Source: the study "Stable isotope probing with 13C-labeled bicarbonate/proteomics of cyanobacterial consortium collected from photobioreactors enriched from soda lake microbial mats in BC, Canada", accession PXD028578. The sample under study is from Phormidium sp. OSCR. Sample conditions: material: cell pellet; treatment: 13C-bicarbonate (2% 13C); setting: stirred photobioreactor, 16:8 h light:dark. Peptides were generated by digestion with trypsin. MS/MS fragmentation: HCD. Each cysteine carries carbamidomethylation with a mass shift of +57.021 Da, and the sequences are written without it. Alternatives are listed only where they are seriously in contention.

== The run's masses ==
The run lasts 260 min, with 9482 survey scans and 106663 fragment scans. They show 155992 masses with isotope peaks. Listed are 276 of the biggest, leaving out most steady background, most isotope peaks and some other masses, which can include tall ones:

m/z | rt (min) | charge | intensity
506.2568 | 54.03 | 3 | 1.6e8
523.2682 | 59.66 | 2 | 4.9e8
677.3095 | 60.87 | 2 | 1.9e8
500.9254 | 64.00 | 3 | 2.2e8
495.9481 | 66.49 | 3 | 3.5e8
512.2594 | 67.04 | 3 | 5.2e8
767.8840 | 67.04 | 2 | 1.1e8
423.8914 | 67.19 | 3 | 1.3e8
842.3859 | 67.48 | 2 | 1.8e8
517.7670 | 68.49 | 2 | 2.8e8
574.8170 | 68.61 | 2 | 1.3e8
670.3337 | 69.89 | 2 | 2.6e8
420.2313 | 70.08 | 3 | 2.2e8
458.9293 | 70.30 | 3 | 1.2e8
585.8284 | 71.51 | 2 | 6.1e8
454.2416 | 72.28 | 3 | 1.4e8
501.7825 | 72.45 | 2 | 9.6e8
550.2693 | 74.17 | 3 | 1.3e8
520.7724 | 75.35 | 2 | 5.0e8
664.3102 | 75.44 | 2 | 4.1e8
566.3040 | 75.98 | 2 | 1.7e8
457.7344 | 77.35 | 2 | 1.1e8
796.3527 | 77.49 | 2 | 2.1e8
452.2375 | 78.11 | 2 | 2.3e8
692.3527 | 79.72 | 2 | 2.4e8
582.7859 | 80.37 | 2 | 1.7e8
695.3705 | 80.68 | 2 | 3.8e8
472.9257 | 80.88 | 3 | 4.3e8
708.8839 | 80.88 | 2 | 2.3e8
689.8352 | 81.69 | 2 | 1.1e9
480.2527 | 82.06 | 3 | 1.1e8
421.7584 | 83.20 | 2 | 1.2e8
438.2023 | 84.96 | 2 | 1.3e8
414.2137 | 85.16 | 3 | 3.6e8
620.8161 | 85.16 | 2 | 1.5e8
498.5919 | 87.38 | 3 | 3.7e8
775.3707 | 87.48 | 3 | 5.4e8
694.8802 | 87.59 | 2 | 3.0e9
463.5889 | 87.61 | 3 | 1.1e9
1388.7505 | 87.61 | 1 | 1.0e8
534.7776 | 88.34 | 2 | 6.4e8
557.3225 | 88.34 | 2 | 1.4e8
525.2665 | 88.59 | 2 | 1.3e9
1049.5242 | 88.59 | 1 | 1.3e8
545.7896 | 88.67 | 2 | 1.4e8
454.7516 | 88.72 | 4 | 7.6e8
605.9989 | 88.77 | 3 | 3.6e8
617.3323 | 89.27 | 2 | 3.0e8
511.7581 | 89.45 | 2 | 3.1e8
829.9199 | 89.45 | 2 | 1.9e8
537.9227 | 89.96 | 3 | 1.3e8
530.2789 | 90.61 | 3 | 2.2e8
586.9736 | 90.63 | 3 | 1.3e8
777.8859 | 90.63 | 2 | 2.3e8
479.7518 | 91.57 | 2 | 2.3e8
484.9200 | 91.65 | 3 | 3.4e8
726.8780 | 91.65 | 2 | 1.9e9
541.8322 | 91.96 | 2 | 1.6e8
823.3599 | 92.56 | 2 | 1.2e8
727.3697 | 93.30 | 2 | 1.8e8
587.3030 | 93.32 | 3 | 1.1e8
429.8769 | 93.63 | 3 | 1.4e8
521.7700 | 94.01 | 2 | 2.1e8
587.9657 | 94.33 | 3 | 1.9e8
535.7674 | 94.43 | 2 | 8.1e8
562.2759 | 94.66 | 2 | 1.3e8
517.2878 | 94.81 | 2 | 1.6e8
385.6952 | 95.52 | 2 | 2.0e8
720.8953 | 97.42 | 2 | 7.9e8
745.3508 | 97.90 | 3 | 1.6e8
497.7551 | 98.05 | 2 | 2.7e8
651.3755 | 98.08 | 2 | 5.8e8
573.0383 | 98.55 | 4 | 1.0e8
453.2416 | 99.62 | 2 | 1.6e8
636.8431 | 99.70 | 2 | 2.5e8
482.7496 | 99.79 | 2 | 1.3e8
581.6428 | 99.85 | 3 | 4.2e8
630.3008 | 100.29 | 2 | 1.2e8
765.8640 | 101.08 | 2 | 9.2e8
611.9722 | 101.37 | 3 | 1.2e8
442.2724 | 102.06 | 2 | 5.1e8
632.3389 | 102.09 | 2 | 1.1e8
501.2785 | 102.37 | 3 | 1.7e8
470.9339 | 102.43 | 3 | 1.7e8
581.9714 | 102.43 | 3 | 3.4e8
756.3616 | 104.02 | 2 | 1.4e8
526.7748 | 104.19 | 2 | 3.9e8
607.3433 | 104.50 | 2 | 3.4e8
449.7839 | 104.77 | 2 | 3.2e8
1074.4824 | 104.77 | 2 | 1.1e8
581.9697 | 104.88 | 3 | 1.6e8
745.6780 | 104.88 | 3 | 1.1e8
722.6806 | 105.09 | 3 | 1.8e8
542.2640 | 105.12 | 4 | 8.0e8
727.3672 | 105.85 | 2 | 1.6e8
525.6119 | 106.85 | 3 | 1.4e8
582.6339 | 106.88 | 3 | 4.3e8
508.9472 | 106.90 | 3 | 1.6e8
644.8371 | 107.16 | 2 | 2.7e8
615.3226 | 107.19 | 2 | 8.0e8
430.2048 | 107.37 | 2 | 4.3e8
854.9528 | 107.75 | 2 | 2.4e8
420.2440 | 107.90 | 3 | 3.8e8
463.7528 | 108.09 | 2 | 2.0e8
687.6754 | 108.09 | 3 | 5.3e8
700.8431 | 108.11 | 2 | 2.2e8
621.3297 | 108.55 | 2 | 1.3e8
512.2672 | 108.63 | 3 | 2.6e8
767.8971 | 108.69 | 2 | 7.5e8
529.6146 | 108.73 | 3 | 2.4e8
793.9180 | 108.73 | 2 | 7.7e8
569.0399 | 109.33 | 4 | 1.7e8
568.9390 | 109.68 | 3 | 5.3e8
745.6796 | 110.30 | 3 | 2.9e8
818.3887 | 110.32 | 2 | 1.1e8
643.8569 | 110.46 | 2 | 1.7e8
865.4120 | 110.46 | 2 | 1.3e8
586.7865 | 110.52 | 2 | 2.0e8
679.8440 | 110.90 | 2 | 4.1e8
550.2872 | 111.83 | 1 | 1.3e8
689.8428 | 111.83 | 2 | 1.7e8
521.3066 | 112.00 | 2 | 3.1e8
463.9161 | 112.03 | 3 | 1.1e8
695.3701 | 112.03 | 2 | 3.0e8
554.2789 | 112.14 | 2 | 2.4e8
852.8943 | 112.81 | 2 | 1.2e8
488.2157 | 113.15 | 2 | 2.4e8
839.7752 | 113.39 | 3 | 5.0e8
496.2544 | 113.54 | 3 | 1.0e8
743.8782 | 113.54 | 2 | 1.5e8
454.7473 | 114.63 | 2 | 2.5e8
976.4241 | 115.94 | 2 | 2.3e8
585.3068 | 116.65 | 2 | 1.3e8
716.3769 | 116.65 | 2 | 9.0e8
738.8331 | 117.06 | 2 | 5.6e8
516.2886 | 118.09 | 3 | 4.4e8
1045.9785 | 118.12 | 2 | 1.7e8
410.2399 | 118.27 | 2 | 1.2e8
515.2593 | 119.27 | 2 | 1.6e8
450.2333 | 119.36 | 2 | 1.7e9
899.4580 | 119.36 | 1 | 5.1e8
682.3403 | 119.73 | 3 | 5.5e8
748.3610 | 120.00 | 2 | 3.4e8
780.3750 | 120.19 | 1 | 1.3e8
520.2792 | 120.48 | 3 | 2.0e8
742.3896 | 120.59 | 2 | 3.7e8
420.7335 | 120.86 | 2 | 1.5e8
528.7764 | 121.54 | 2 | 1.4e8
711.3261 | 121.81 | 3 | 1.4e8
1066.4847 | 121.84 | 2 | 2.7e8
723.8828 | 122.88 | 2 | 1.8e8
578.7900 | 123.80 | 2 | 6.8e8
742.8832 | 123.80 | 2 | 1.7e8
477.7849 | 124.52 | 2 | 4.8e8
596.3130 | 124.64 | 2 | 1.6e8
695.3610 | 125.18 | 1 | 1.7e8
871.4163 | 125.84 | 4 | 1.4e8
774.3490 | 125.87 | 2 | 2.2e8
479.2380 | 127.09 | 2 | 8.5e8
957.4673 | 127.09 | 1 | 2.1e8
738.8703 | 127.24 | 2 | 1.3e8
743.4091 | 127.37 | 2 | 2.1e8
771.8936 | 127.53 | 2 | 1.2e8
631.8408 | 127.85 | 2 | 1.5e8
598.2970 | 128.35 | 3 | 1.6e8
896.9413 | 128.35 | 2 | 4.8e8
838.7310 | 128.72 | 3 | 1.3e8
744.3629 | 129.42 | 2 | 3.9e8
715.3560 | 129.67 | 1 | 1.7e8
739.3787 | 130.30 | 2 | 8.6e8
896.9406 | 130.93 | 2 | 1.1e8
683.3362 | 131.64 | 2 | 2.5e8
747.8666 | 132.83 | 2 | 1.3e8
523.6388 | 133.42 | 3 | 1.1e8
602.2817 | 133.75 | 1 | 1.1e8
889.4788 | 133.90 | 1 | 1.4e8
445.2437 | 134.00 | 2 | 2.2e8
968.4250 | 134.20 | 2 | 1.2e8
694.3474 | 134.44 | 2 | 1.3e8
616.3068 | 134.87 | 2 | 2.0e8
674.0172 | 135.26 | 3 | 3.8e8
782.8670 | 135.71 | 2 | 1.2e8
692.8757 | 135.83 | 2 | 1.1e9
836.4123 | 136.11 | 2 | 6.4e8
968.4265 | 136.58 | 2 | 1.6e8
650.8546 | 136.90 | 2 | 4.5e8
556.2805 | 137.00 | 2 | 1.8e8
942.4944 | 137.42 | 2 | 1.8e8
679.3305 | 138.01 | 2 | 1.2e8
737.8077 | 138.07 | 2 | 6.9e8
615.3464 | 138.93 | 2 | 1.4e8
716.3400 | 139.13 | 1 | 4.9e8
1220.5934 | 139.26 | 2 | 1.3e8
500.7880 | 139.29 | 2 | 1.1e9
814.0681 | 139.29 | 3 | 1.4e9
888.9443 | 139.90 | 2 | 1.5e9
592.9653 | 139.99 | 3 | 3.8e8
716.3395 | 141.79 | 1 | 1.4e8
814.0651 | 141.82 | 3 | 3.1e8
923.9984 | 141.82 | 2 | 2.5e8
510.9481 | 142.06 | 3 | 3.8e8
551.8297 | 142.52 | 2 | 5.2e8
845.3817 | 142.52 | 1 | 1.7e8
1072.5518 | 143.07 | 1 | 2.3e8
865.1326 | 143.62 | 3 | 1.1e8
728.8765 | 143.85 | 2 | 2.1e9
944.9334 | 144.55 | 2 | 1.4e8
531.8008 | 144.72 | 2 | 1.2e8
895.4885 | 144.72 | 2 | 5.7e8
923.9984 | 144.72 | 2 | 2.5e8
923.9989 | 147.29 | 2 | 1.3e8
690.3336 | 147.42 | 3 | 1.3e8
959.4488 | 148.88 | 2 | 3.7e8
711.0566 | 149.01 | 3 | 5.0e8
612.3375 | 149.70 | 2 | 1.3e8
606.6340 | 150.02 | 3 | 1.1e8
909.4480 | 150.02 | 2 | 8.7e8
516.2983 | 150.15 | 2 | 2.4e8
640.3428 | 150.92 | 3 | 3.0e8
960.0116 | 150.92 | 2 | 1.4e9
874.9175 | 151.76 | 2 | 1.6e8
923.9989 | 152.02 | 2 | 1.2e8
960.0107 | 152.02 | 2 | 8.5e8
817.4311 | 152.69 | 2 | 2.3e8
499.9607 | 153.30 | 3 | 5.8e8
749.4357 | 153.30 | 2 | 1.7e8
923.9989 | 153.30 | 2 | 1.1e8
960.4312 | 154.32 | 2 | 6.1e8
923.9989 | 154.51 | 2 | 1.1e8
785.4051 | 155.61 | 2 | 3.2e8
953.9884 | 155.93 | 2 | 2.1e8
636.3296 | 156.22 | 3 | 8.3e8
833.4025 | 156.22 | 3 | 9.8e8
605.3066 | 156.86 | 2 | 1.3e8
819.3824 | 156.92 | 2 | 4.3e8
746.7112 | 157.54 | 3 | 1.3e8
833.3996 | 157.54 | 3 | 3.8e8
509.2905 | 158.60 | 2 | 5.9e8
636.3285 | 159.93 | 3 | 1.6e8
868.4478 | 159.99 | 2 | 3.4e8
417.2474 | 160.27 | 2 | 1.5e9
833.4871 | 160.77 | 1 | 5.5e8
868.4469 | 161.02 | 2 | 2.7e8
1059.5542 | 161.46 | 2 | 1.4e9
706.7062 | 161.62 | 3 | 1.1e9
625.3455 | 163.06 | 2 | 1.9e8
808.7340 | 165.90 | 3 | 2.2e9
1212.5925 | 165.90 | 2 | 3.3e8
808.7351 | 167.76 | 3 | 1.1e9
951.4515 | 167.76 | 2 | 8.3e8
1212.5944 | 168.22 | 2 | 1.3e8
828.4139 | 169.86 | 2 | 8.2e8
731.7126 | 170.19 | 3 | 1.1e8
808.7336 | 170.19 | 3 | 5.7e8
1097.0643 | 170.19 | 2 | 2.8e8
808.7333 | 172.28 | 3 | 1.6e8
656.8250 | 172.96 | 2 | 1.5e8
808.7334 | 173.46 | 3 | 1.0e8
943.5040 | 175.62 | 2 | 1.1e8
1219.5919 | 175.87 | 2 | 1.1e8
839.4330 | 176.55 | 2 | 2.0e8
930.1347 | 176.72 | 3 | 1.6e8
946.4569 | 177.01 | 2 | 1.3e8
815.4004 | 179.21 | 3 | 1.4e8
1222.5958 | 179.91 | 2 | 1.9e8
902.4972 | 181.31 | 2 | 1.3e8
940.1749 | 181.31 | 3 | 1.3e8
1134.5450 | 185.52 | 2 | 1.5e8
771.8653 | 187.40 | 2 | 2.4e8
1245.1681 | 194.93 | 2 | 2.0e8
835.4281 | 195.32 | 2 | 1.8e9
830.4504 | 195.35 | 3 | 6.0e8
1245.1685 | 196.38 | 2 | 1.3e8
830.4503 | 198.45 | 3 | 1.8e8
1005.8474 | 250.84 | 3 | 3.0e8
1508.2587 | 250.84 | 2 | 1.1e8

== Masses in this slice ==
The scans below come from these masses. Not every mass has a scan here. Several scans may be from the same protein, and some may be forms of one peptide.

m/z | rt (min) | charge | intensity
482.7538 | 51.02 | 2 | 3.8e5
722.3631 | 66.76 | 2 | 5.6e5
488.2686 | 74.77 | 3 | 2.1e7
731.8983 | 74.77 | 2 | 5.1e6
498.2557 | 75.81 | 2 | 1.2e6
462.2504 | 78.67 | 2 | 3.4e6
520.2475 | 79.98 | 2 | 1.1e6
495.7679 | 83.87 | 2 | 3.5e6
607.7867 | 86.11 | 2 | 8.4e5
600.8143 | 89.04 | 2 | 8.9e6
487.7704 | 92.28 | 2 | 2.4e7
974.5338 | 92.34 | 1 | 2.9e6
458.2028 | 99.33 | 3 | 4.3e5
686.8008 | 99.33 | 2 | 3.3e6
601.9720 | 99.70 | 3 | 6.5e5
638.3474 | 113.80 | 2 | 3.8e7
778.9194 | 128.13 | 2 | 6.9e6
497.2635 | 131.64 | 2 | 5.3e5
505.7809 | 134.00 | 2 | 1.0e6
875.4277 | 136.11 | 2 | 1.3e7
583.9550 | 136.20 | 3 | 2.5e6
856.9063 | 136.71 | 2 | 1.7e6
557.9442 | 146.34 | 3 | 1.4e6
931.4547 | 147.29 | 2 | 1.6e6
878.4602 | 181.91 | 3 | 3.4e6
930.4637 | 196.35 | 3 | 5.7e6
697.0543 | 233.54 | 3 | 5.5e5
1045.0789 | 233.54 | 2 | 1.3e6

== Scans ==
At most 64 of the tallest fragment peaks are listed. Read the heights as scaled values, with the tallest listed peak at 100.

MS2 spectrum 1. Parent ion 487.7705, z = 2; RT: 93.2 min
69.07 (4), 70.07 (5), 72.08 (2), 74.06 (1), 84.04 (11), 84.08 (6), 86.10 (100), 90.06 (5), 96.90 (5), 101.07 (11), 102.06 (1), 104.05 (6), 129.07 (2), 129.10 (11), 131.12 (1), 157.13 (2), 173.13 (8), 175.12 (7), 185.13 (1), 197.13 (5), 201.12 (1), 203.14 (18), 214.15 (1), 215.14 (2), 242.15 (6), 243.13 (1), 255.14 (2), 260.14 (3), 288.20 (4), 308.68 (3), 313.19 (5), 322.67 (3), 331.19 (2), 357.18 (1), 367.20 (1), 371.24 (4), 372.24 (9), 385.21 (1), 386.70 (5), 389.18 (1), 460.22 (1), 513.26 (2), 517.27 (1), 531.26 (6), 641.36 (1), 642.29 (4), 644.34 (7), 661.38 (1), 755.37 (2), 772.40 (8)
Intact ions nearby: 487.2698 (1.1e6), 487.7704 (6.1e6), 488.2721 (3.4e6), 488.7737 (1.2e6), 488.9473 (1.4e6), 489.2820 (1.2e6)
Proposed peptide: MKEAALQIA (confidence 99%)
Peak assignments: 86.10 -> L/I immonium | 203.14 -> y2 | 101.07 -> Q immonium | 84.04 -> E-18 immonium | 772.40 -> b7 | 644.34 -> b6 | 104.05 -> M immonium | 84.08 -> K-17 immonium | 531.26 -> b5 | 242.15 -> LQ internal | 313.19 -> y3-18 | 90.06 -> y1 | 386.70 -> b7^2 | 322.67 -> b6^2 | 260.14 -> b2 | 755.37 -> b7-17 | 460.22 -> b4 | 102.06 -> E immonium | 389.18 -> b3 | 385.21 -> EAAL internal | 214.15 -> LQ-28 internal | 185.13 -> y2-18

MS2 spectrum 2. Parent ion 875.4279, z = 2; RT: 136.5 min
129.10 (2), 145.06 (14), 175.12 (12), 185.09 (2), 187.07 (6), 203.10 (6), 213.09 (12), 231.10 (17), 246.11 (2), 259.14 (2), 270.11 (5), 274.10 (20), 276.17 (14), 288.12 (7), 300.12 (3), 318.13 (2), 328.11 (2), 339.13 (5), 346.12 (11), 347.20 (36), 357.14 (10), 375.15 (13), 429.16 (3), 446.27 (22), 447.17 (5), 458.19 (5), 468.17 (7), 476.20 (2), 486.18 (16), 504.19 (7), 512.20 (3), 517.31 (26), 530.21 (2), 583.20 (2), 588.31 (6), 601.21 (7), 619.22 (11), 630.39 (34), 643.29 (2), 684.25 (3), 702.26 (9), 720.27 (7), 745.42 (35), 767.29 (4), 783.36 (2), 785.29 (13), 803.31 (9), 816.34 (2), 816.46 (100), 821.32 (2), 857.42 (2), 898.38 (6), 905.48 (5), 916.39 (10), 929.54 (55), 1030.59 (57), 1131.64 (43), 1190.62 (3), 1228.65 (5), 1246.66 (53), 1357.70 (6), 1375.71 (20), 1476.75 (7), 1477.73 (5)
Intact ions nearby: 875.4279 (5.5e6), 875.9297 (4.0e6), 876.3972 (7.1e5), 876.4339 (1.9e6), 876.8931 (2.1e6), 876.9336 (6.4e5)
Proposed peptide: SGETEDTTIADLAVATR (confidence 99%)
Peak assignments: 816.46 -> y8 | 1030.59 -> y10 | 929.54 -> y9 | 1246.66 -> y12 | 1131.64 -> y11 | 347.20 -> y3 | 745.42 -> y7 | 630.39 -> y6 | 517.31 -> y5 | 446.27 -> y4 | 274.10 -> b3 | 1375.71 -> y13 | 231.10 -> ET internal | 486.18 -> b5-18 | 145.06 -> b2 | 276.17 -> y2 | 375.15 -> b4 | 213.09 -> ET-18 internal | 175.12 -> y1 | 346.12 -> TED internal | 619.22 -> b6 | 916.39 -> b9-18 | 357.14 -> b4-18 | 702.26 -> b7-18 | 803.31 -> b8-18 | 504.19 -> b5 | 720.27 -> b7 | 601.21 -> b6-18 | 1476.75 -> y14 | 288.12 -> GET internal | 187.07 -> GE internal | 1357.70 -> y13-18 | 203.10 -> TT internal | 270.11 -> GET-18 internal | 1228.65 -> y12-18 | 447.17 -> TEDT internal | 300.12 -> DTT-18 internal | 318.13 -> DTT internal | 821.32 -> b8 | 328.11 -> TED-18 internal | 476.20 -> a5 | 259.14 -> y2-17 | 185.09 -> TT-18 internal | 246.11 -> a3

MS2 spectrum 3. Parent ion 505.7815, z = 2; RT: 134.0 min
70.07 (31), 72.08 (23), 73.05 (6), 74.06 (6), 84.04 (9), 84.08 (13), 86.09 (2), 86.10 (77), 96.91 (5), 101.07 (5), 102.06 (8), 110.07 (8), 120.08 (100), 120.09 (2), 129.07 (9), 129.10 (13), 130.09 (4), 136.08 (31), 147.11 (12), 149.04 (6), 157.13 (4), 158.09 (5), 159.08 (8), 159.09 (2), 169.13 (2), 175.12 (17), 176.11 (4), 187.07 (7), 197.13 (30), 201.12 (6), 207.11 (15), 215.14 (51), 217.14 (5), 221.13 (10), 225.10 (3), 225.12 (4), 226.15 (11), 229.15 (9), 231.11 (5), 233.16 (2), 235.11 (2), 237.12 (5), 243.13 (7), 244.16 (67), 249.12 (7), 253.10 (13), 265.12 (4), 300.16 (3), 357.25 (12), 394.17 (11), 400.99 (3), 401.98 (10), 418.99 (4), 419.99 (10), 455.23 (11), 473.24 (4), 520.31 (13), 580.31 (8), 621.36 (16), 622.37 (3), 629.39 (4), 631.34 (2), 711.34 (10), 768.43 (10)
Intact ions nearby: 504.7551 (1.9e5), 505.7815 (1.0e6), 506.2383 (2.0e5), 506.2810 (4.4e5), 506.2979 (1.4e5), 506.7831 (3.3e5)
Proposed peptide: EIFTYLPK (confidence 99%)
Peak assignments: 120.08 -> F immonium | 86.10 -> L/I immonium | 244.16 -> y2 | 215.14 -> a2 | 70.07 -> P immonium | 136.08 -> Y immonium | 621.36 -> y5 | 129.10 -> y1-18 | 520.31 -> y4 | 84.08 -> K-17 immonium | 147.11 -> y1 | 357.25 -> y3 | 226.15 -> y2-18 | 768.43 -> y6 | 221.13 -> FT-28 internal | 84.04 -> E-18 immonium | 102.06 -> a1 | 243.13 -> b2 | 249.12 -> FT internal | 74.06 -> T immonium | 231.11 -> FT-18 internal | 237.12 -> TY-28 internal | 130.09 -> y1-17 | 225.12 -> b2-18 | 473.24 -> b4-18 | 265.12 -> TY internal

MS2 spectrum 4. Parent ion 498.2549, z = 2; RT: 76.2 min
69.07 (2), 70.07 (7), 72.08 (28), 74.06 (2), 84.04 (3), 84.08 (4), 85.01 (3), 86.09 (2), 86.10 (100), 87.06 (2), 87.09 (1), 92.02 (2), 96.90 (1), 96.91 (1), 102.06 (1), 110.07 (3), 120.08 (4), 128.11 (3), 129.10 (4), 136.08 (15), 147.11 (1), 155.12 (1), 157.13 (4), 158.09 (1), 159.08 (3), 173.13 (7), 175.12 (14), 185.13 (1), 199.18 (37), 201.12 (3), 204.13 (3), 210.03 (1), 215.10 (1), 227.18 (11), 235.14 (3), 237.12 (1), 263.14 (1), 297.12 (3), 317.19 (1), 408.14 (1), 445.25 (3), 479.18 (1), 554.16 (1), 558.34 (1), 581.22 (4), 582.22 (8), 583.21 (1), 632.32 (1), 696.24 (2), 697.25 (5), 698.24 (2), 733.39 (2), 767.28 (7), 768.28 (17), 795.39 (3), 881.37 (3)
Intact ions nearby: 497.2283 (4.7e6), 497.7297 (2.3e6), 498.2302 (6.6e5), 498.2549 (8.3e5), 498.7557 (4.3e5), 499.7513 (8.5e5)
Proposed peptide: VTYEDALGK (confidence 85%)
Peak assignments: 86.10 -> L/I immonium | 72.08 -> V immonium | 136.08 -> Y immonium | 173.13 -> a2 | 129.10 -> y1-18 | 84.08 -> K-17 immonium | 157.13 -> AL-28 internal | 201.12 -> b2 | 795.39 -> y7 | 204.13 -> y2 | 84.04 -> E-18 immonium | 74.06 -> T immonium | 632.32 -> y6 | 185.13 -> AL internal | 408.14 -> YED internal | 147.11 -> y1 | 479.18 -> YEDA internal | 102.06 -> E immonium

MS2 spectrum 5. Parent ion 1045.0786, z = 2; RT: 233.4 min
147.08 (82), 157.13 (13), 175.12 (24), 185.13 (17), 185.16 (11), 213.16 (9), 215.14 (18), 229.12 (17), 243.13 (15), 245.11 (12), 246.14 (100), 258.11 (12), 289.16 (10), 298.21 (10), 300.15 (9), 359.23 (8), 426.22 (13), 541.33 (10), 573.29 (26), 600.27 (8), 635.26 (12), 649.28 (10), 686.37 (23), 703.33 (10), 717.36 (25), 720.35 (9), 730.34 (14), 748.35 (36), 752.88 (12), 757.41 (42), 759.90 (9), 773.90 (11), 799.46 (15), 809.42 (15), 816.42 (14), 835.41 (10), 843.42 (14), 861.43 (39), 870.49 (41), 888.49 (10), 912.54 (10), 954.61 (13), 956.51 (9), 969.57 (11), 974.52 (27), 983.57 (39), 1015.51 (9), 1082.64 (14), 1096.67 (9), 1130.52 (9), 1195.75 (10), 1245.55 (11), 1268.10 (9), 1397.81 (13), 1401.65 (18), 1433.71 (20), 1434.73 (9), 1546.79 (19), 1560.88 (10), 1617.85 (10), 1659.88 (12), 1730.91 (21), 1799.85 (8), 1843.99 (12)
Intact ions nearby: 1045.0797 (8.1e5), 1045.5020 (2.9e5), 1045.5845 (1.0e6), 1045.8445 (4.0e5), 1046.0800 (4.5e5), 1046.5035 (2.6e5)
Proposed peptide: LGSDEFVLLSEKDILAIVQ (confidence 99%)
Peak assignments: 246.14 -> y2 | 147.08 -> y1 | 861.43 -> b8 | 748.35 -> b7 | 974.52 -> b9 | 717.36 -> b13^2 | 1730.91 -> b16 | 1433.71 -> b13 | 1546.79 -> b14 | 229.12 -> y2-17 | 185.13 -> LA internal | 843.42 -> b8-18 | 730.34 -> b7-18 | 157.13 -> LA-28 internal | 1843.99 -> b17 | 1659.88 -> b15 | 185.16 -> VL-28 internal | 773.90 -> b14^2 | 649.28 -> b6 | 298.21 -> ILA internal | 213.16 -> VL internal | 720.35 -> a7 | 956.51 -> b9-18 | 359.23 -> y3

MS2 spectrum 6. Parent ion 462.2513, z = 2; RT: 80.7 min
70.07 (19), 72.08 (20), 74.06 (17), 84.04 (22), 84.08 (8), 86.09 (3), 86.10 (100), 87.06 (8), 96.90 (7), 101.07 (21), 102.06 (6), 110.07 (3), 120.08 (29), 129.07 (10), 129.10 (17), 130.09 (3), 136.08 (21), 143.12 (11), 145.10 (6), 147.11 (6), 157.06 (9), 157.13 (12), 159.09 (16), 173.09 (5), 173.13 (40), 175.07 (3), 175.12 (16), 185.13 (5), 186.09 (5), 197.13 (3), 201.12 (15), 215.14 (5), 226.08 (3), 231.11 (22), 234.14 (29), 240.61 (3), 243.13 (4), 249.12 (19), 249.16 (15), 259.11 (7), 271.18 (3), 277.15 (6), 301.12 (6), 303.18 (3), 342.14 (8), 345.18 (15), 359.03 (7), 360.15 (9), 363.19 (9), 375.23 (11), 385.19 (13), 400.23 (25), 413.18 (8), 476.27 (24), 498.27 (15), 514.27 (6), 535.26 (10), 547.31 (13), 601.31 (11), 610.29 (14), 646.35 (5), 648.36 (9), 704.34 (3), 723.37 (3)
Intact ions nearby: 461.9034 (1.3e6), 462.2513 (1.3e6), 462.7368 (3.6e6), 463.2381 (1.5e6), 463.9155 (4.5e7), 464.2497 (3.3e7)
Proposed peptide: SLLSQGYR (confidence 80%)
Peak assignments: 86.10 -> L/I immonium | 173.13 -> a2 | 84.04 -> Q-17 immonium | 136.08 -> Y immonium | 101.07 -> Q immonium | 175.12 -> y1 | 201.12 -> b2 | 610.29 -> y5 | 723.37 -> y6

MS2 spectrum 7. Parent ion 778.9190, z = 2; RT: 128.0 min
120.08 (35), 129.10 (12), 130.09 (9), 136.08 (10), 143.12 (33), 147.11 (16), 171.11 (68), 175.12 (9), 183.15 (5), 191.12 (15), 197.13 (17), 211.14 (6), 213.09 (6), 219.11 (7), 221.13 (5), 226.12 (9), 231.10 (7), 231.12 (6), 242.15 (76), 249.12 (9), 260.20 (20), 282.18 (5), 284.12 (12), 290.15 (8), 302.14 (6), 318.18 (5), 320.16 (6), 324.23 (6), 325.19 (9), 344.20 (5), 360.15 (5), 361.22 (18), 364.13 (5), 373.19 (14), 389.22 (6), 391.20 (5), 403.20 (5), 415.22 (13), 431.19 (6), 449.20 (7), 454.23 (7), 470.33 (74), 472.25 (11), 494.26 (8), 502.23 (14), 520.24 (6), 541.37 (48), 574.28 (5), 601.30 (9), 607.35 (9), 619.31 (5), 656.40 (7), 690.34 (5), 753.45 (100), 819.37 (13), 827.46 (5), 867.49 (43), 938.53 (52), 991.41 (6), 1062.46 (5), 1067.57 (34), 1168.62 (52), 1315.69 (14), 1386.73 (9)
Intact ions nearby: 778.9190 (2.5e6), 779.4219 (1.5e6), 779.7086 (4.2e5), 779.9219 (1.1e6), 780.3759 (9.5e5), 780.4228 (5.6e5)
Proposed peptide: unknown

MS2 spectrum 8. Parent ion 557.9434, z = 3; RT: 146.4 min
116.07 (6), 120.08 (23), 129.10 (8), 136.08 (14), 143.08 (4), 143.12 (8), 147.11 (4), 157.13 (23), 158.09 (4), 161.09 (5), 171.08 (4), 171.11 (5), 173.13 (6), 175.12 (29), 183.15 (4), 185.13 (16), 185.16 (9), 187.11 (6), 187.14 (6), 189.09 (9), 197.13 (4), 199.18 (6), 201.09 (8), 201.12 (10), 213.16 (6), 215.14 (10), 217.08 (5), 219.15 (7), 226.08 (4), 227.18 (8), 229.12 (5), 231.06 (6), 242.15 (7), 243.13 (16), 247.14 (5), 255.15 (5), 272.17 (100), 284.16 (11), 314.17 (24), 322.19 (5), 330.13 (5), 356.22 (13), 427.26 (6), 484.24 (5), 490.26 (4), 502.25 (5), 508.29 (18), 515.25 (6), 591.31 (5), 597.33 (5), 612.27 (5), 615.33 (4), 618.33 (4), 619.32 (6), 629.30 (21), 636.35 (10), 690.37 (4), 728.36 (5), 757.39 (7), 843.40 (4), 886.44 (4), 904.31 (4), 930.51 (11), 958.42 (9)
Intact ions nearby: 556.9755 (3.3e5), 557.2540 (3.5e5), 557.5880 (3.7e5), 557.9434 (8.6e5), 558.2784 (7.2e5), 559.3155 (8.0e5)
Proposed peptide: STIAELVDDVNQDPR (confidence 99%)
Peak assignments: 272.17 -> y2 | 175.12 -> y1 | 314.17 -> IAE internal | 629.30 -> y5 | 284.16 -> b3-18 | 189.09 -> b2 | 958.42 -> y8 | 427.26 -> IAEL internal | 515.25 -> y4 | 330.13 -> VDD internal | 484.24 -> b5-18 | 161.09 -> a2 | 597.33 -> b6-18 | 612.27 -> y5-17 | 728.36 -> y6 | 255.15 -> y2-17 | 502.25 -> b5 | 615.33 -> b6 | 171.08 -> b2-18 | 843.40 -> y7 | 158.09 -> y1-17

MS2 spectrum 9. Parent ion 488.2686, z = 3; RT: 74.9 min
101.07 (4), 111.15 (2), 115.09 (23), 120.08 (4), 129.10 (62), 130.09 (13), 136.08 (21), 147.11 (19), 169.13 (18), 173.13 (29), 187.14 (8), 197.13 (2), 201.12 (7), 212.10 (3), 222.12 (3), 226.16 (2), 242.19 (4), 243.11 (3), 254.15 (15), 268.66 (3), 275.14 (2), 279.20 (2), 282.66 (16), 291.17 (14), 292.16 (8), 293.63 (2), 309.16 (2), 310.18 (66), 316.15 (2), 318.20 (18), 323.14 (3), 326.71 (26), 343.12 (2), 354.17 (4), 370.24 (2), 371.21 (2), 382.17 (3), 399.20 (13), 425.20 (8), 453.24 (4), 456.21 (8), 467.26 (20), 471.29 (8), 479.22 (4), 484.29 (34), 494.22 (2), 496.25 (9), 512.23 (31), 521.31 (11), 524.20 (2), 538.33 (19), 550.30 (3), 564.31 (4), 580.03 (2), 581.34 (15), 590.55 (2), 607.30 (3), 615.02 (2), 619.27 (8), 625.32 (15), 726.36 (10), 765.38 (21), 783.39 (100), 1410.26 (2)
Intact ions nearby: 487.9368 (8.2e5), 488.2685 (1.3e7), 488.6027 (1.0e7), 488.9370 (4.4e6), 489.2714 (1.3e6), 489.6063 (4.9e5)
Proposed peptide: IKQNPVGTISDYK (confidence 99%)
Peak assignments: 783.39 -> y7 | 310.18 -> y2 | 129.10 -> y1-18 | 484.29 -> b4 | 512.23 -> y4 | 173.13 -> IS-28 internal | 765.38 -> y7-18 | 136.08 -> Y immonium | 467.26 -> b4-17 | 147.11 -> y1 | 169.13 -> PV-28 internal | 282.66 -> b5-17^2 | 581.34 -> b5 | 254.15 -> PVG internal | 625.32 -> y5 | 291.17 -> b5^2 | 130.09 -> y1-17 | 726.36 -> y6 | 425.20 -> y3 | 292.16 -> y2-18 | 201.12 -> IS internal | 101.07 -> Q immonium | 242.19 -> b2 | 564.31 -> b5-17 | 243.11 -> QN internal | 212.10 -> NP internal | 197.13 -> PV internal | 316.15 -> ISD internal | 371.21 -> KQN internal | 494.22 -> y4-18 | 370.24 -> b3

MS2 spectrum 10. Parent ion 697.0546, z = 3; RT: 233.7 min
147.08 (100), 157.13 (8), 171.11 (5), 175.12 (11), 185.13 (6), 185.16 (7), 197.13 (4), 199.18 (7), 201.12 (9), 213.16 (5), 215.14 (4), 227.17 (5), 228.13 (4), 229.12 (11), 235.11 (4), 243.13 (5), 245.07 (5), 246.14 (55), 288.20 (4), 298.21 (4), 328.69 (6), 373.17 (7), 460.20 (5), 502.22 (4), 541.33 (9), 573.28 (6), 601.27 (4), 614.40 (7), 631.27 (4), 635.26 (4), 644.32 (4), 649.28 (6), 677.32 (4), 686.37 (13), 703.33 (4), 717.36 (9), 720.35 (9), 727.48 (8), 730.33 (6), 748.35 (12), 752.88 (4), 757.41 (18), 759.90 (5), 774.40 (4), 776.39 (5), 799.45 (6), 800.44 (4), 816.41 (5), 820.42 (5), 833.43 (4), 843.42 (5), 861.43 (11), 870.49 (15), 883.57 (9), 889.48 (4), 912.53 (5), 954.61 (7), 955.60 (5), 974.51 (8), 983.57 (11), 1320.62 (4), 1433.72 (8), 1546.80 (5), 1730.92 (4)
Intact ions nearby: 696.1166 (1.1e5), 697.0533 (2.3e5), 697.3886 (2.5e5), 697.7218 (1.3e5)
The same neutral mass as scan 5, at another charge and at about the same time. The peaks in common include that scan's b8, b9, b13, b13^2, b14, b16, y1 and y2.
Proposed peptide: LGSDEFVLLSEKDILAIVQ (confidence 99%)
Peak assignments: 147.08 -> y1 | 246.14 -> y2 | 748.35 -> b7 | 861.43 -> b8 | 229.12 -> y2-17 | 201.12 -> LS internal | 720.35 -> a7 | 717.36 -> b13^2 | 974.51 -> b9 | 1433.72 -> b13 | 157.13 -> LA-28 internal | 199.18 -> LL-28 internal | 373.17 -> b4 | 185.16 -> VL-28 internal | 730.33 -> b7-18 | 185.13 -> LA internal | 649.28 -> b6 | 245.07 -> DE internal | 460.20 -> SEKD internal | 227.17 -> LL internal | 843.42 -> b8-18 | 213.16 -> VL internal | 171.11 -> b2 | 1546.80 -> b14 | 631.27 -> b6-18 | 502.22 -> b5 | 298.21 -> ILA internal | 228.13 -> y2-18 | 1730.92 -> b16

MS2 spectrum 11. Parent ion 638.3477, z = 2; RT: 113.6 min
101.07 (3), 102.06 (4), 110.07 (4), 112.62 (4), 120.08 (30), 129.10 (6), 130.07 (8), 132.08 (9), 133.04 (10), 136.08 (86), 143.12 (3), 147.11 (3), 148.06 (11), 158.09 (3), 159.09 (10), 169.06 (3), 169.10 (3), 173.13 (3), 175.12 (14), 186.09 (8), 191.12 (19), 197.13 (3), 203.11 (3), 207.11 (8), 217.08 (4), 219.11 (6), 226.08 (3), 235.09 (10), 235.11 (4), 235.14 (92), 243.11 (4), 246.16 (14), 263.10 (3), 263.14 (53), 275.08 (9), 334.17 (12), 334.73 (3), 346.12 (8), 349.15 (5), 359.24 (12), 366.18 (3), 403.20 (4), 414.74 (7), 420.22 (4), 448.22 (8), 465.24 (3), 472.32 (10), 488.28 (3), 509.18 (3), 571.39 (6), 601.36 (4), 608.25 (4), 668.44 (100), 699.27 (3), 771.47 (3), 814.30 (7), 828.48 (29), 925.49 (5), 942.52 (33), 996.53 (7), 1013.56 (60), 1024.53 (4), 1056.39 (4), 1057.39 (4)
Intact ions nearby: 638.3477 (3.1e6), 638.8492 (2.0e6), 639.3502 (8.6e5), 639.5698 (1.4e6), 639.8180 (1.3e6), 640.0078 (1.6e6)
Proposed peptide: VYANCPVLLAR (confidence 99%)
Peak assignments: 668.44 -> y6 | 235.14 -> a2 | 136.08 -> Y immonium | 1013.56 -> y9 | 263.14 -> b2 | 942.52 -> y8 | 828.48 -> y7 | 175.12 -> y1 | 246.16 -> y2 | 359.24 -> y3 | 334.17 -> b3 | 133.04 -> C(cam) immonium | 472.32 -> y4 | 275.08 -> NC internal | 207.11 -> YA-28 internal | 186.09 -> AN internal | 448.22 -> b4 | 346.12 -> ANC internal | 996.53 -> y9-17 | 414.74 -> y7^2 | 571.39 -> y5 | 349.15 -> YAN internal | 925.49 -> y8-17 | 235.11 -> YA internal | 608.25 -> b5 | 420.22 -> a4 | 509.18 -> YANC internal | 197.13 -> PV internal | 334.73 -> y6^2 | 158.09 -> y1-17

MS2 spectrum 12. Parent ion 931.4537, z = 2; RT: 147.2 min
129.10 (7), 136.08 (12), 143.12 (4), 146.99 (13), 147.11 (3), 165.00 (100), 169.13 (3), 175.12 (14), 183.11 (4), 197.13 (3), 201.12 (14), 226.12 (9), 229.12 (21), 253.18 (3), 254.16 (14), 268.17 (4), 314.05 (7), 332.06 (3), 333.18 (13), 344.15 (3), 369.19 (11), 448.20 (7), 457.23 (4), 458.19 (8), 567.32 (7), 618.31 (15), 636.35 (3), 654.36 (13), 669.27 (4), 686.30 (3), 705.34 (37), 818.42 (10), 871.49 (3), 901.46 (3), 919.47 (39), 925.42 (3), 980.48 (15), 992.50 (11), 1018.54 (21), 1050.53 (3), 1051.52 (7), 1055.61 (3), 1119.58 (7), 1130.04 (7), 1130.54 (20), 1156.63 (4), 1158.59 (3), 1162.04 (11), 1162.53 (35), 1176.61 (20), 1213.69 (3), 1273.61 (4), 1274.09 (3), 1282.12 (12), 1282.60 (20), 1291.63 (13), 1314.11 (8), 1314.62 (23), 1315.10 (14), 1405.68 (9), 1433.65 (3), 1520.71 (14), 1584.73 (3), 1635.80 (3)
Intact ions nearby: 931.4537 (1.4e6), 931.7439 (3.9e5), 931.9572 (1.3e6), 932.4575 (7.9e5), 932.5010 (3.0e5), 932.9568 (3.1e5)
Proposed peptide: IDIDNDGTVTISGLDGEK (confidence 99%)
Peak assignments: 919.47 -> y9 | 705.34 -> y7 | 1018.54 -> y10 | 229.12 -> b2 | 1176.61 -> y12 | 618.31 -> y6 | 201.12 -> a2 | 1520.71 -> y15 | 1291.63 -> y13 | 333.18 -> y3 | 818.42 -> y8 | 1405.68 -> y14 | 458.19 -> DIDN internal | 1119.58 -> y11 | 129.10 -> y1-18 | 448.20 -> y4 | 457.23 -> b4 | 1273.61 -> y13-18 | 669.27 -> b6-17 | 901.46 -> y9-18 | 147.11 -> y1 | 925.42 -> b9-18 | 1158.59 -> y12-18 | 686.30 -> b6

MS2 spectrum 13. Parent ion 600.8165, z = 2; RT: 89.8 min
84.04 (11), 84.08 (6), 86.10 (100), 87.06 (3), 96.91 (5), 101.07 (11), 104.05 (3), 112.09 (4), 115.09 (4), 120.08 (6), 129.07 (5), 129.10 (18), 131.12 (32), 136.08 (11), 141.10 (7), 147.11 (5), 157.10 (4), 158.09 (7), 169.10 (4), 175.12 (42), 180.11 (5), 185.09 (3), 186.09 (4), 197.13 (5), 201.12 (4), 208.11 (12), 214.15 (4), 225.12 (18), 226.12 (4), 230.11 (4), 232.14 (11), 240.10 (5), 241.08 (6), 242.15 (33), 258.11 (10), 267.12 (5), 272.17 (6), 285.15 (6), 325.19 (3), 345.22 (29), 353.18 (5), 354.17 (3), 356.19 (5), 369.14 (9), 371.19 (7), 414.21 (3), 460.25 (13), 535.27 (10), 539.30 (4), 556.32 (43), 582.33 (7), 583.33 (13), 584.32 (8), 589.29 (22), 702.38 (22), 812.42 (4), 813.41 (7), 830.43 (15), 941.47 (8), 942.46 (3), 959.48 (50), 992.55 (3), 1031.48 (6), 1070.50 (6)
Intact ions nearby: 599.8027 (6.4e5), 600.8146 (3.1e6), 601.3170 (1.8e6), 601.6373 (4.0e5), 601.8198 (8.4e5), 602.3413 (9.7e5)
Proposed peptide: no reliable match

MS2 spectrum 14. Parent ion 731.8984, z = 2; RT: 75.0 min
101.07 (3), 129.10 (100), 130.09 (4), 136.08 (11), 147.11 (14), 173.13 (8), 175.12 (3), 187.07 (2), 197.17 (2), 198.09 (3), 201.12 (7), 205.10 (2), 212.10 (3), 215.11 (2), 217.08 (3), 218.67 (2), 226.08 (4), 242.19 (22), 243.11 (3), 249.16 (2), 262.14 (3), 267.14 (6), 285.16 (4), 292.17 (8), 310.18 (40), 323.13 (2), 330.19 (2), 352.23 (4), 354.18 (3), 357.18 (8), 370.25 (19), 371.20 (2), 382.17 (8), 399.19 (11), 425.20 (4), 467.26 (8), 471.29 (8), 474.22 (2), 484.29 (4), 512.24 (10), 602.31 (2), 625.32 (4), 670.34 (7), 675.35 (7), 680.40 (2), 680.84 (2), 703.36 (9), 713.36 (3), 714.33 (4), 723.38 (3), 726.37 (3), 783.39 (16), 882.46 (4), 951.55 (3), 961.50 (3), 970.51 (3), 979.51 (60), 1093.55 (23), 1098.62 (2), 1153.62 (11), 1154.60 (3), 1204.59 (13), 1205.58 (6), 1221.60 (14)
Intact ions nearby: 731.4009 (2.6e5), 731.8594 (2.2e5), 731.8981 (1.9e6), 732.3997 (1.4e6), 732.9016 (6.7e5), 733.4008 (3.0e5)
Same neutral mass as scan 9, in a different charge state and at about the same time. Recurring here: that scan's b4, y1, y2, y3, y4, y5, y6 and y7.
Proposed peptide: IKQNPVGTISDYK (confidence 99%)
Peak assignments: 129.10 -> y1-18 | 979.51 -> y9 | 310.18 -> y2 | 1093.55 -> y10 | 242.19 -> b2 | 370.25 -> b3 | 783.39 -> y7 | 147.11 -> y1 | 1221.60 -> y11 | 1204.59 -> y11-17 | 1153.62 -> b11 | 136.08 -> Y immonium | 512.24 -> y4 | 292.17 -> y2-18 | 173.13 -> IS-28 internal | 467.26 -> b4-17 | 675.35 -> y12^2 | 201.12 -> IS internal | 352.23 -> b3-18 | 425.20 -> y3 | 625.32 -> y5 | 882.46 -> y8 | 484.29 -> b4 | 130.09 -> y1-17 | 726.37 -> y6 | 212.10 -> NP internal | 723.38 -> p-17^2 | 243.11 -> QN internal | 951.55 -> b9 | 961.50 -> y9-18 | 101.07 -> Q immonium | 680.40 -> b6 | 371.20 -> KQN internal | 602.31 -> y11-18^2 | 215.11 -> QN-28 internal

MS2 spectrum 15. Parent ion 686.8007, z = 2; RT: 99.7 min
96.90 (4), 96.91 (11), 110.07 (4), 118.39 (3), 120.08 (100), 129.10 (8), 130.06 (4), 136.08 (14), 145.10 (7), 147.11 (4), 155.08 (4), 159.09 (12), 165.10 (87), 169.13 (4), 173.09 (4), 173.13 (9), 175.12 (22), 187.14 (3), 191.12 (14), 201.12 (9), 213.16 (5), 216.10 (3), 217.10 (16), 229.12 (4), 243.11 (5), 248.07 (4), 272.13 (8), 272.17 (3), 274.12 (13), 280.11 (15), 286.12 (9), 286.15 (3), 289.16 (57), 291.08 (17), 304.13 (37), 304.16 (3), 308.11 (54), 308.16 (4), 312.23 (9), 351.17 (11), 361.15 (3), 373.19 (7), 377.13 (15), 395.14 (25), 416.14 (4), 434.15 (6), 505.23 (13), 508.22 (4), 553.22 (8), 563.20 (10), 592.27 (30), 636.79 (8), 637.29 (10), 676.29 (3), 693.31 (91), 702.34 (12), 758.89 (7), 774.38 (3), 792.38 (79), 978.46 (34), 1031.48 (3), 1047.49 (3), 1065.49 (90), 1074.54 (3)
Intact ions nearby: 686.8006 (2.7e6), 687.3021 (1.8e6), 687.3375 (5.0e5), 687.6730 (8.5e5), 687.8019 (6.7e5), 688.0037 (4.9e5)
Proposed peptide: FCSWVTSTDNR (confidence 99%)
Peak assignments: 120.08 -> F immonium | 693.31 -> y6 | 1065.49 -> y9 | 792.38 -> y7 | 289.16 -> y2 | 308.11 -> b2 | 978.46 -> y8 | 592.27 -> y5 | 395.14 -> b3 | 175.12 -> y1 | 280.11 -> a2 | 377.13 -> b3-18 | 505.23 -> y4 | 274.12 -> SW internal | 159.09 -> W immonium | 563.20 -> b4-18 | 201.12 -> VT internal | 173.13 -> VT-28 internal | 272.13 -> y2-17 | 373.19 -> SWV internal | 434.15 -> CSW internal | 248.07 -> CS internal | 416.14 -> CSW-18 internal | 774.38 -> y7-18 | 676.29 -> y6-17 | 1047.49 -> y9-18

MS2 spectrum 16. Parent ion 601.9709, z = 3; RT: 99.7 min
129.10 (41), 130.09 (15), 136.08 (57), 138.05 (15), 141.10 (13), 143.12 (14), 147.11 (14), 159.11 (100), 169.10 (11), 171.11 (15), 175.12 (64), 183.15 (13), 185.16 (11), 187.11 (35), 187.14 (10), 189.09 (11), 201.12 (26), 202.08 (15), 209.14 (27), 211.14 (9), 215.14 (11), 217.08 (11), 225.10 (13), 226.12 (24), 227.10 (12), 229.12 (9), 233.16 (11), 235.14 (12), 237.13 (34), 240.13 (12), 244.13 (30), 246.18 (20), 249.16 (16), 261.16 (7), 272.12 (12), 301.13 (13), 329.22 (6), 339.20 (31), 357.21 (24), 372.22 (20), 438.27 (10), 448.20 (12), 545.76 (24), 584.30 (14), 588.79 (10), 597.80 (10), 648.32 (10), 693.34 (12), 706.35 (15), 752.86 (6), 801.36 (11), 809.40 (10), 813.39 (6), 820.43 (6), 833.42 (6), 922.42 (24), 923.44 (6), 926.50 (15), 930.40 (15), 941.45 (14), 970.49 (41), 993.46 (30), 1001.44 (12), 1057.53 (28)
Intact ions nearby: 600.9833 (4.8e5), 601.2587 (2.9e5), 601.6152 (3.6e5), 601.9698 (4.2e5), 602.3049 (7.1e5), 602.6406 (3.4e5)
Proposed peptide: SVIFYHSPEQEQIAR (confidence 90%)
Peak assignments: 159.11 -> a2 | 175.12 -> y1 | 136.08 -> Y immonium | 970.49 -> y8 | 187.11 -> b2 | 1057.53 -> y9 | 448.20 -> FYH internal | 169.10 -> b2-18 | 588.79 -> y10-18^2 | 597.80 -> y10^2 | 809.40 -> y13^2 | 752.86 -> y12^2

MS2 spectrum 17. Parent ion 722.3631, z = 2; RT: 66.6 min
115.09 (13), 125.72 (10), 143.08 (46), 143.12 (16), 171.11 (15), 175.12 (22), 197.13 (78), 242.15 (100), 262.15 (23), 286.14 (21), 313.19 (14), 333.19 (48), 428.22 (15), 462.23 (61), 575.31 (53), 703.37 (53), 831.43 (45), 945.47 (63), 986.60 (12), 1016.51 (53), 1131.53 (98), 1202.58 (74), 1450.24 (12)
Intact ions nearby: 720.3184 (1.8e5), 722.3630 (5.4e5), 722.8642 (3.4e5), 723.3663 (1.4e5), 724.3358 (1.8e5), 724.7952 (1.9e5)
Proposed peptide: AAVADANQQLEASR (confidence 99%)
Peak assignments: 242.15 -> b3 | 1131.53 -> y10 | 1202.58 -> y11 | 945.47 -> y8 | 462.23 -> y4 | 1016.51 -> y9 | 575.31 -> y5 | 703.37 -> y6 | 333.19 -> y3 | 143.08 -> b2 | 831.43 -> y7 | 262.15 -> y2 | 175.12 -> y1 | 286.14 -> VAD internal | 143.12 -> AV-28 internal | 171.11 -> AV internal | 428.22 -> b5 | 313.19 -> b4 | 115.09 -> a2

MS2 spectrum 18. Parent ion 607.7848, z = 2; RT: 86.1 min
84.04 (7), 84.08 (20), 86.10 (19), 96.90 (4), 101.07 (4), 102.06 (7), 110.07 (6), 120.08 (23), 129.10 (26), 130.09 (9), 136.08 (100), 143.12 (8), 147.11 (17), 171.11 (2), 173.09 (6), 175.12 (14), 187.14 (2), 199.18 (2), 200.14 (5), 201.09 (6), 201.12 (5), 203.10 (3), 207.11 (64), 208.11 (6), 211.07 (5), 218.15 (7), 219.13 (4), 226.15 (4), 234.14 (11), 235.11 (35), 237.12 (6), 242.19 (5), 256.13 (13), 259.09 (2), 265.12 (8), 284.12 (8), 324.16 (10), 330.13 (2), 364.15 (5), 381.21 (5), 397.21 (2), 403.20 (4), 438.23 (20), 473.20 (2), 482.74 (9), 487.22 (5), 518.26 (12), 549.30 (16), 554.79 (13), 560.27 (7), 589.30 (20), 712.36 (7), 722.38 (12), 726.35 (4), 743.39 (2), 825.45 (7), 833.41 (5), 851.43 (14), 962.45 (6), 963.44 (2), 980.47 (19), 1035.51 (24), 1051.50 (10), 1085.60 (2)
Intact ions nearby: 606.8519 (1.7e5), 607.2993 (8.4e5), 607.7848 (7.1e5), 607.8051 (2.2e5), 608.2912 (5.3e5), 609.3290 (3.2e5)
Proposed peptide: YAEENGLGFSK (confidence 90%)
Peak assignments: 136.08 -> Y immonium | 207.11 -> a2 | 235.11 -> b2 | 129.10 -> y1-18 | 120.08 -> F immonium | 84.08 -> K-17 immonium | 438.23 -> y4 | 86.10 -> L/I immonium | 980.47 -> y9 | 147.11 -> y1 | 851.43 -> y8 | 722.38 -> y7 | 234.14 -> y2 | 1051.50 -> y10 | 130.09 -> y1-17 | 143.12 -> GL-28 internal | 84.04 -> E-18 immonium | 102.06 -> E immonium | 173.09 -> AE-28 internal | 962.45 -> y9-18 | 201.09 -> AE internal | 381.21 -> y3 | 364.15 -> b3 | 833.41 -> y8-18 | 171.11 -> GL internal | 963.44 -> y9-17 | 330.13 -> AEE internal | 259.09 -> EE internal

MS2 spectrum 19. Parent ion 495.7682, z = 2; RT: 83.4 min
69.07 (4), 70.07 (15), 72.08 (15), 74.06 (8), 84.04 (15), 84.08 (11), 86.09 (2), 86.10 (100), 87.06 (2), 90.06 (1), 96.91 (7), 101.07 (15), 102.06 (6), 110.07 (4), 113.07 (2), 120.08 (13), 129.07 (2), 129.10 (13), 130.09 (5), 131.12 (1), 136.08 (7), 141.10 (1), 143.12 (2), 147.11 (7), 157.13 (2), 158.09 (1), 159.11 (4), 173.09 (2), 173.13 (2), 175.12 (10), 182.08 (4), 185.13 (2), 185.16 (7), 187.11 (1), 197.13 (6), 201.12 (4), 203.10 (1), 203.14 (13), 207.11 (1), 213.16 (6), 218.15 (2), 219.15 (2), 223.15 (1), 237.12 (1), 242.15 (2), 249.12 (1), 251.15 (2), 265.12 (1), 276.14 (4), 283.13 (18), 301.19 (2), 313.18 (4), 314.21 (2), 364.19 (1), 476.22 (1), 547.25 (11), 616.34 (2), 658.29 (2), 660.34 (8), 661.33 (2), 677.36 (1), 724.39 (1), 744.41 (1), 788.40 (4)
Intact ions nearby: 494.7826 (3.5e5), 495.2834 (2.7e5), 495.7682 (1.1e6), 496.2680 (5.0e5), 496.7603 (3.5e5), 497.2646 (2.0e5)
Relative to scan 1, the neutral mass is about 16.00 Da heavier. Recurring here: scan 1's y1 and y2. Moved by the same mass: scan 1's b2 to 276.14, b4 to 476.22, b5 to 547.25, b6 to 660.34, b7 to 788.40.
Proposed peptide: M[Oxidation]KEAALQIA (confidence 80%)
Peak assignments: 86.10 -> L/I immonium | 84.04 -> E-18 immonium | 101.07 -> Q immonium | 203.14 -> y2 | 84.08 -> K-17 immonium | 547.25 -> b5 | 660.34 -> b6 | 102.06 -> E immonium | 788.40 -> b7 | 276.14 -> b2 | 313.18 -> y3-18 | 185.13 -> y2-18 | 724.39 -> b7-64 | 476.22 -> b4 | 90.06 -> y1

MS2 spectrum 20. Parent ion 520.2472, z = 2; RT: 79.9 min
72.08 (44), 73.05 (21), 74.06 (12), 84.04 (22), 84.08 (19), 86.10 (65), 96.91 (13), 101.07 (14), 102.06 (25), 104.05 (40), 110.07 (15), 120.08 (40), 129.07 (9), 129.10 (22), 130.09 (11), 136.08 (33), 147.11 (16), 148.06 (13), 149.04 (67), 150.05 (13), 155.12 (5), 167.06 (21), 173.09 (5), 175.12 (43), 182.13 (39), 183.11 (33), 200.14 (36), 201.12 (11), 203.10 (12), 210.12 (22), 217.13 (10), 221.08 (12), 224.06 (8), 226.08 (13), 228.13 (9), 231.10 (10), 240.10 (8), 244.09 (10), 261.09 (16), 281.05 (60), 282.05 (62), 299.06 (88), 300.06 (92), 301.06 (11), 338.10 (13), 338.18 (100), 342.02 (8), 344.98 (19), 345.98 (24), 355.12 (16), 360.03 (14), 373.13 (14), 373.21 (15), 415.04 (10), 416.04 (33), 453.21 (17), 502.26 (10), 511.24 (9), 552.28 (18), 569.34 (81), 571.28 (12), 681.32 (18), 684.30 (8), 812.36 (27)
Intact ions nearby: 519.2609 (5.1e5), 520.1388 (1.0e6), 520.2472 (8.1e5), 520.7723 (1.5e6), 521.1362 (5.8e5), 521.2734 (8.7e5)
Proposed peptide: QVMEVDYR (confidence 99%)
Peak assignments: 338.18 -> y2 | 72.08 -> V immonium | 175.12 -> y1 | 104.05 -> M immonium | 200.14 -> a2 | 136.08 -> Y immonium | 812.36 -> y6 | 102.06 -> E immonium | 210.12 -> b2-18 | 84.04 -> E-18 immonium | 552.28 -> y4 | 681.32 -> y5 | 453.21 -> y3 | 101.07 -> a1 | 511.24 -> p-18^2 | 228.13 -> b2 | 684.30 -> b6-18

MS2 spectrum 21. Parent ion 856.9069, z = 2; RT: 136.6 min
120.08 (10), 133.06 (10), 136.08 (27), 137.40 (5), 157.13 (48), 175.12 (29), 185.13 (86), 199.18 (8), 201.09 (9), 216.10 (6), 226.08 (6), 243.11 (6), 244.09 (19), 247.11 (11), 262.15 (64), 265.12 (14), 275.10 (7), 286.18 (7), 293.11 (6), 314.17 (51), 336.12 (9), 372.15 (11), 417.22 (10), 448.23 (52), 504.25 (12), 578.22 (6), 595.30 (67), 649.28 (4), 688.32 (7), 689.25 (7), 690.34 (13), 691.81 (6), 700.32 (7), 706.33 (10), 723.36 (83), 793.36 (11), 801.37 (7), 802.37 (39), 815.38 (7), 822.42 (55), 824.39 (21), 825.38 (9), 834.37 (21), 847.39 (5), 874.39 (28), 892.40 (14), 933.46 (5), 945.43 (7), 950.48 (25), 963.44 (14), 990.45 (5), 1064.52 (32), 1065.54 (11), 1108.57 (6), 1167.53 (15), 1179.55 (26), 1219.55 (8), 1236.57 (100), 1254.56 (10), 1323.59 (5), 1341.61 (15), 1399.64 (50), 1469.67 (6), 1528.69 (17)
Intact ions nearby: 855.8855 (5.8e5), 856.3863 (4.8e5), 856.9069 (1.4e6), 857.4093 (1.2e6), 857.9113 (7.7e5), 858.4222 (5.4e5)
Proposed peptide: LAEYGDNQVQFWSR (confidence 99%)
Peak assignments: 1236.57 -> y10 | 185.13 -> b2 | 723.36 -> y5 | 595.30 -> y4 | 262.15 -> y2 | 822.42 -> y6 | 448.23 -> y3 | 314.17 -> b3 | 1399.64 -> y11 | 157.13 -> a2 | 1064.52 -> y8 | 175.12 -> y1 | 136.08 -> Y immonium | 1179.55 -> y9 | 950.48 -> y7 | 1528.69 -> y12 | 265.12 -> EY-28 internal | 120.08 -> F immonium | 706.33 -> y5-17 | 201.09 -> AE internal | 336.12 -> YGD internal | 1219.55 -> y10-17 | 700.32 -> y11^2 | 275.10 -> EY-18 internal | 286.18 -> a3 | 293.11 -> EY internal | 243.11 -> NQ internal | 691.81 -> y11-17^2 | 990.45 -> b9 | 933.46 -> y7-17 | 649.28 -> b6

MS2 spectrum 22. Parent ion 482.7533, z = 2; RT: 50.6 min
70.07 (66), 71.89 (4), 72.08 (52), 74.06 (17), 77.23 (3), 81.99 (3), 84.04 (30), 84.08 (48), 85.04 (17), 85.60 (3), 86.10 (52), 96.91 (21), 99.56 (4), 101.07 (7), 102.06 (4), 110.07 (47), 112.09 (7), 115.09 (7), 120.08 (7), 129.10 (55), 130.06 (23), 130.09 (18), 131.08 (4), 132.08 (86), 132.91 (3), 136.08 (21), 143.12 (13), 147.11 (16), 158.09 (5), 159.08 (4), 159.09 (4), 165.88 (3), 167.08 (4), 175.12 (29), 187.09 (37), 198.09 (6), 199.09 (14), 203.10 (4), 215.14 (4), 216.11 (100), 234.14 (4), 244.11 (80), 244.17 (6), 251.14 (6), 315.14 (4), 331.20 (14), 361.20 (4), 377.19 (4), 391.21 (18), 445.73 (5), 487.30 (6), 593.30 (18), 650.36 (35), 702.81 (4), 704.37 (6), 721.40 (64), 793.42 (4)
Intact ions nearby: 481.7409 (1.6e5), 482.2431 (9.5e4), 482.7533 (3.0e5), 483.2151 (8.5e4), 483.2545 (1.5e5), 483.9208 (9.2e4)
Proposed peptide: GWAYRPSK (confidence 99%)
Peak assignments: 216.11 -> a2 | 244.11 -> b2 | 70.07 -> P immonium | 721.40 -> y6 | 129.10 -> y1-18 | 84.08 -> K-17 immonium | 650.36 -> y5 | 136.08 -> Y immonium | 130.09 -> y1-17 | 391.21 -> AYR internal | 147.11 -> y1 | 331.20 -> y3 | 112.09 -> R-17 immonium | 487.30 -> y4 | 704.37 -> y6-17 | 445.73 -> y7-17^2 | 159.09 -> W immonium | 315.14 -> b3 | 234.14 -> y2 | 361.20 -> y6^2

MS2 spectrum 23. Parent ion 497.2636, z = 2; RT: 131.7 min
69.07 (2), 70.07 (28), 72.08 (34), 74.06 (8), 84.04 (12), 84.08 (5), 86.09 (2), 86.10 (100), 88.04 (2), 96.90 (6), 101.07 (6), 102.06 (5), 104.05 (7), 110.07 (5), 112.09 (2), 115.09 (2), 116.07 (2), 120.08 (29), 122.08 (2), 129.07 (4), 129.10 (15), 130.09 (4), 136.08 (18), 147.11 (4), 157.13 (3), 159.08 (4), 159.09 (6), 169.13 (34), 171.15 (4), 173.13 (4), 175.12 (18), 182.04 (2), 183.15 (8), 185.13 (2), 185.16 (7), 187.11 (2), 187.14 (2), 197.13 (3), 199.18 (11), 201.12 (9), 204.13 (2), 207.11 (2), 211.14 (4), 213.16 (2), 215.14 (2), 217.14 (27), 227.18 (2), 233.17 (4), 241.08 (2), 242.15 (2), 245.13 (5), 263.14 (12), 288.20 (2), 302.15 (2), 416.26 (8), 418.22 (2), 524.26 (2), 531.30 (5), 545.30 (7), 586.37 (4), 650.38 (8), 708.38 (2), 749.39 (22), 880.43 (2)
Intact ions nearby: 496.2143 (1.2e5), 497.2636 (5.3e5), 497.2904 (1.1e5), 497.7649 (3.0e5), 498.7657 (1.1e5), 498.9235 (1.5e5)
Proposed peptide: LMGFEGLAR (confidence 98%)
Peak assignments: 86.10 -> L/I immonium | 120.08 -> F immonium | 217.14 -> a2 | 749.39 -> y7 | 175.12 -> y1 | 84.04 -> E-18 immonium | 416.26 -> y4 | 104.05 -> M immonium | 545.30 -> y5 | 102.06 -> E immonium | 245.13 -> b2 | 157.13 -> LA-28 internal | 880.43 -> y8 | 185.13 -> LA internal | 112.09 -> R-17 immonium | 242.15 -> GLA internal | 302.15 -> b3

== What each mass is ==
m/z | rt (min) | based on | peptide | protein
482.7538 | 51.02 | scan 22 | GWAYRPSK | -
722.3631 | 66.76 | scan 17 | AAVADANQQLEASR | -
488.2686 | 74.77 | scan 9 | IKQNPVGTISDYK | -
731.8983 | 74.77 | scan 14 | IKQNPVGTISDYK | -
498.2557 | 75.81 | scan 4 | VTYEDALGK | -
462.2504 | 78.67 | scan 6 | SLLSQGYR (uncertain) | -
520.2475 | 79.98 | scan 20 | QVMEVDYR | -
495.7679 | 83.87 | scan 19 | M[Oxidation]KEAALQIA (uncertain) | -
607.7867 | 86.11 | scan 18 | YAEENGLGFSK | -
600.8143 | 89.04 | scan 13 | unlabelled | -
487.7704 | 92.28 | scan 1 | MKEAALQIA | -
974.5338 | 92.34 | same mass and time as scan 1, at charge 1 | MKEAALQIA | -
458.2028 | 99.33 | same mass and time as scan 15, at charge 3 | FCSWVTSTDNR | -
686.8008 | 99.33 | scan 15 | FCSWVTSTDNR | -
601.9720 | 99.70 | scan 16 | SVIFYHSPEQEQIAR | -
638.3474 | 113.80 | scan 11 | VYANCPVLLAR | UspA domain-containing protein (K9VMS0)
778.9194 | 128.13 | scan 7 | unlabelled | -
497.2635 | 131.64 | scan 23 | LMGFEGLAR | -
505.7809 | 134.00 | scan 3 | EIFTYLPK | -
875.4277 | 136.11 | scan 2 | SGETEDTTIADLAVATR | -
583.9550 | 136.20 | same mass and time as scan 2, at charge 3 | SGETEDTTIADLAVATR | -
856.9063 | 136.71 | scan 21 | LAEYGDNQVQFWSR | -
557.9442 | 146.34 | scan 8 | STIAELVDDVNQDPR | -
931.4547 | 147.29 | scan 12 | IDIDNDGTVTISGLDGEK | -
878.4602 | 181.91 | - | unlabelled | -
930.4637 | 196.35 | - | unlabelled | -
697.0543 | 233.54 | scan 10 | LGSDEFVLLSEKDILAIVQ | -
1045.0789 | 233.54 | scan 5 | LGSDEFVLLSEKDILAIVQ | -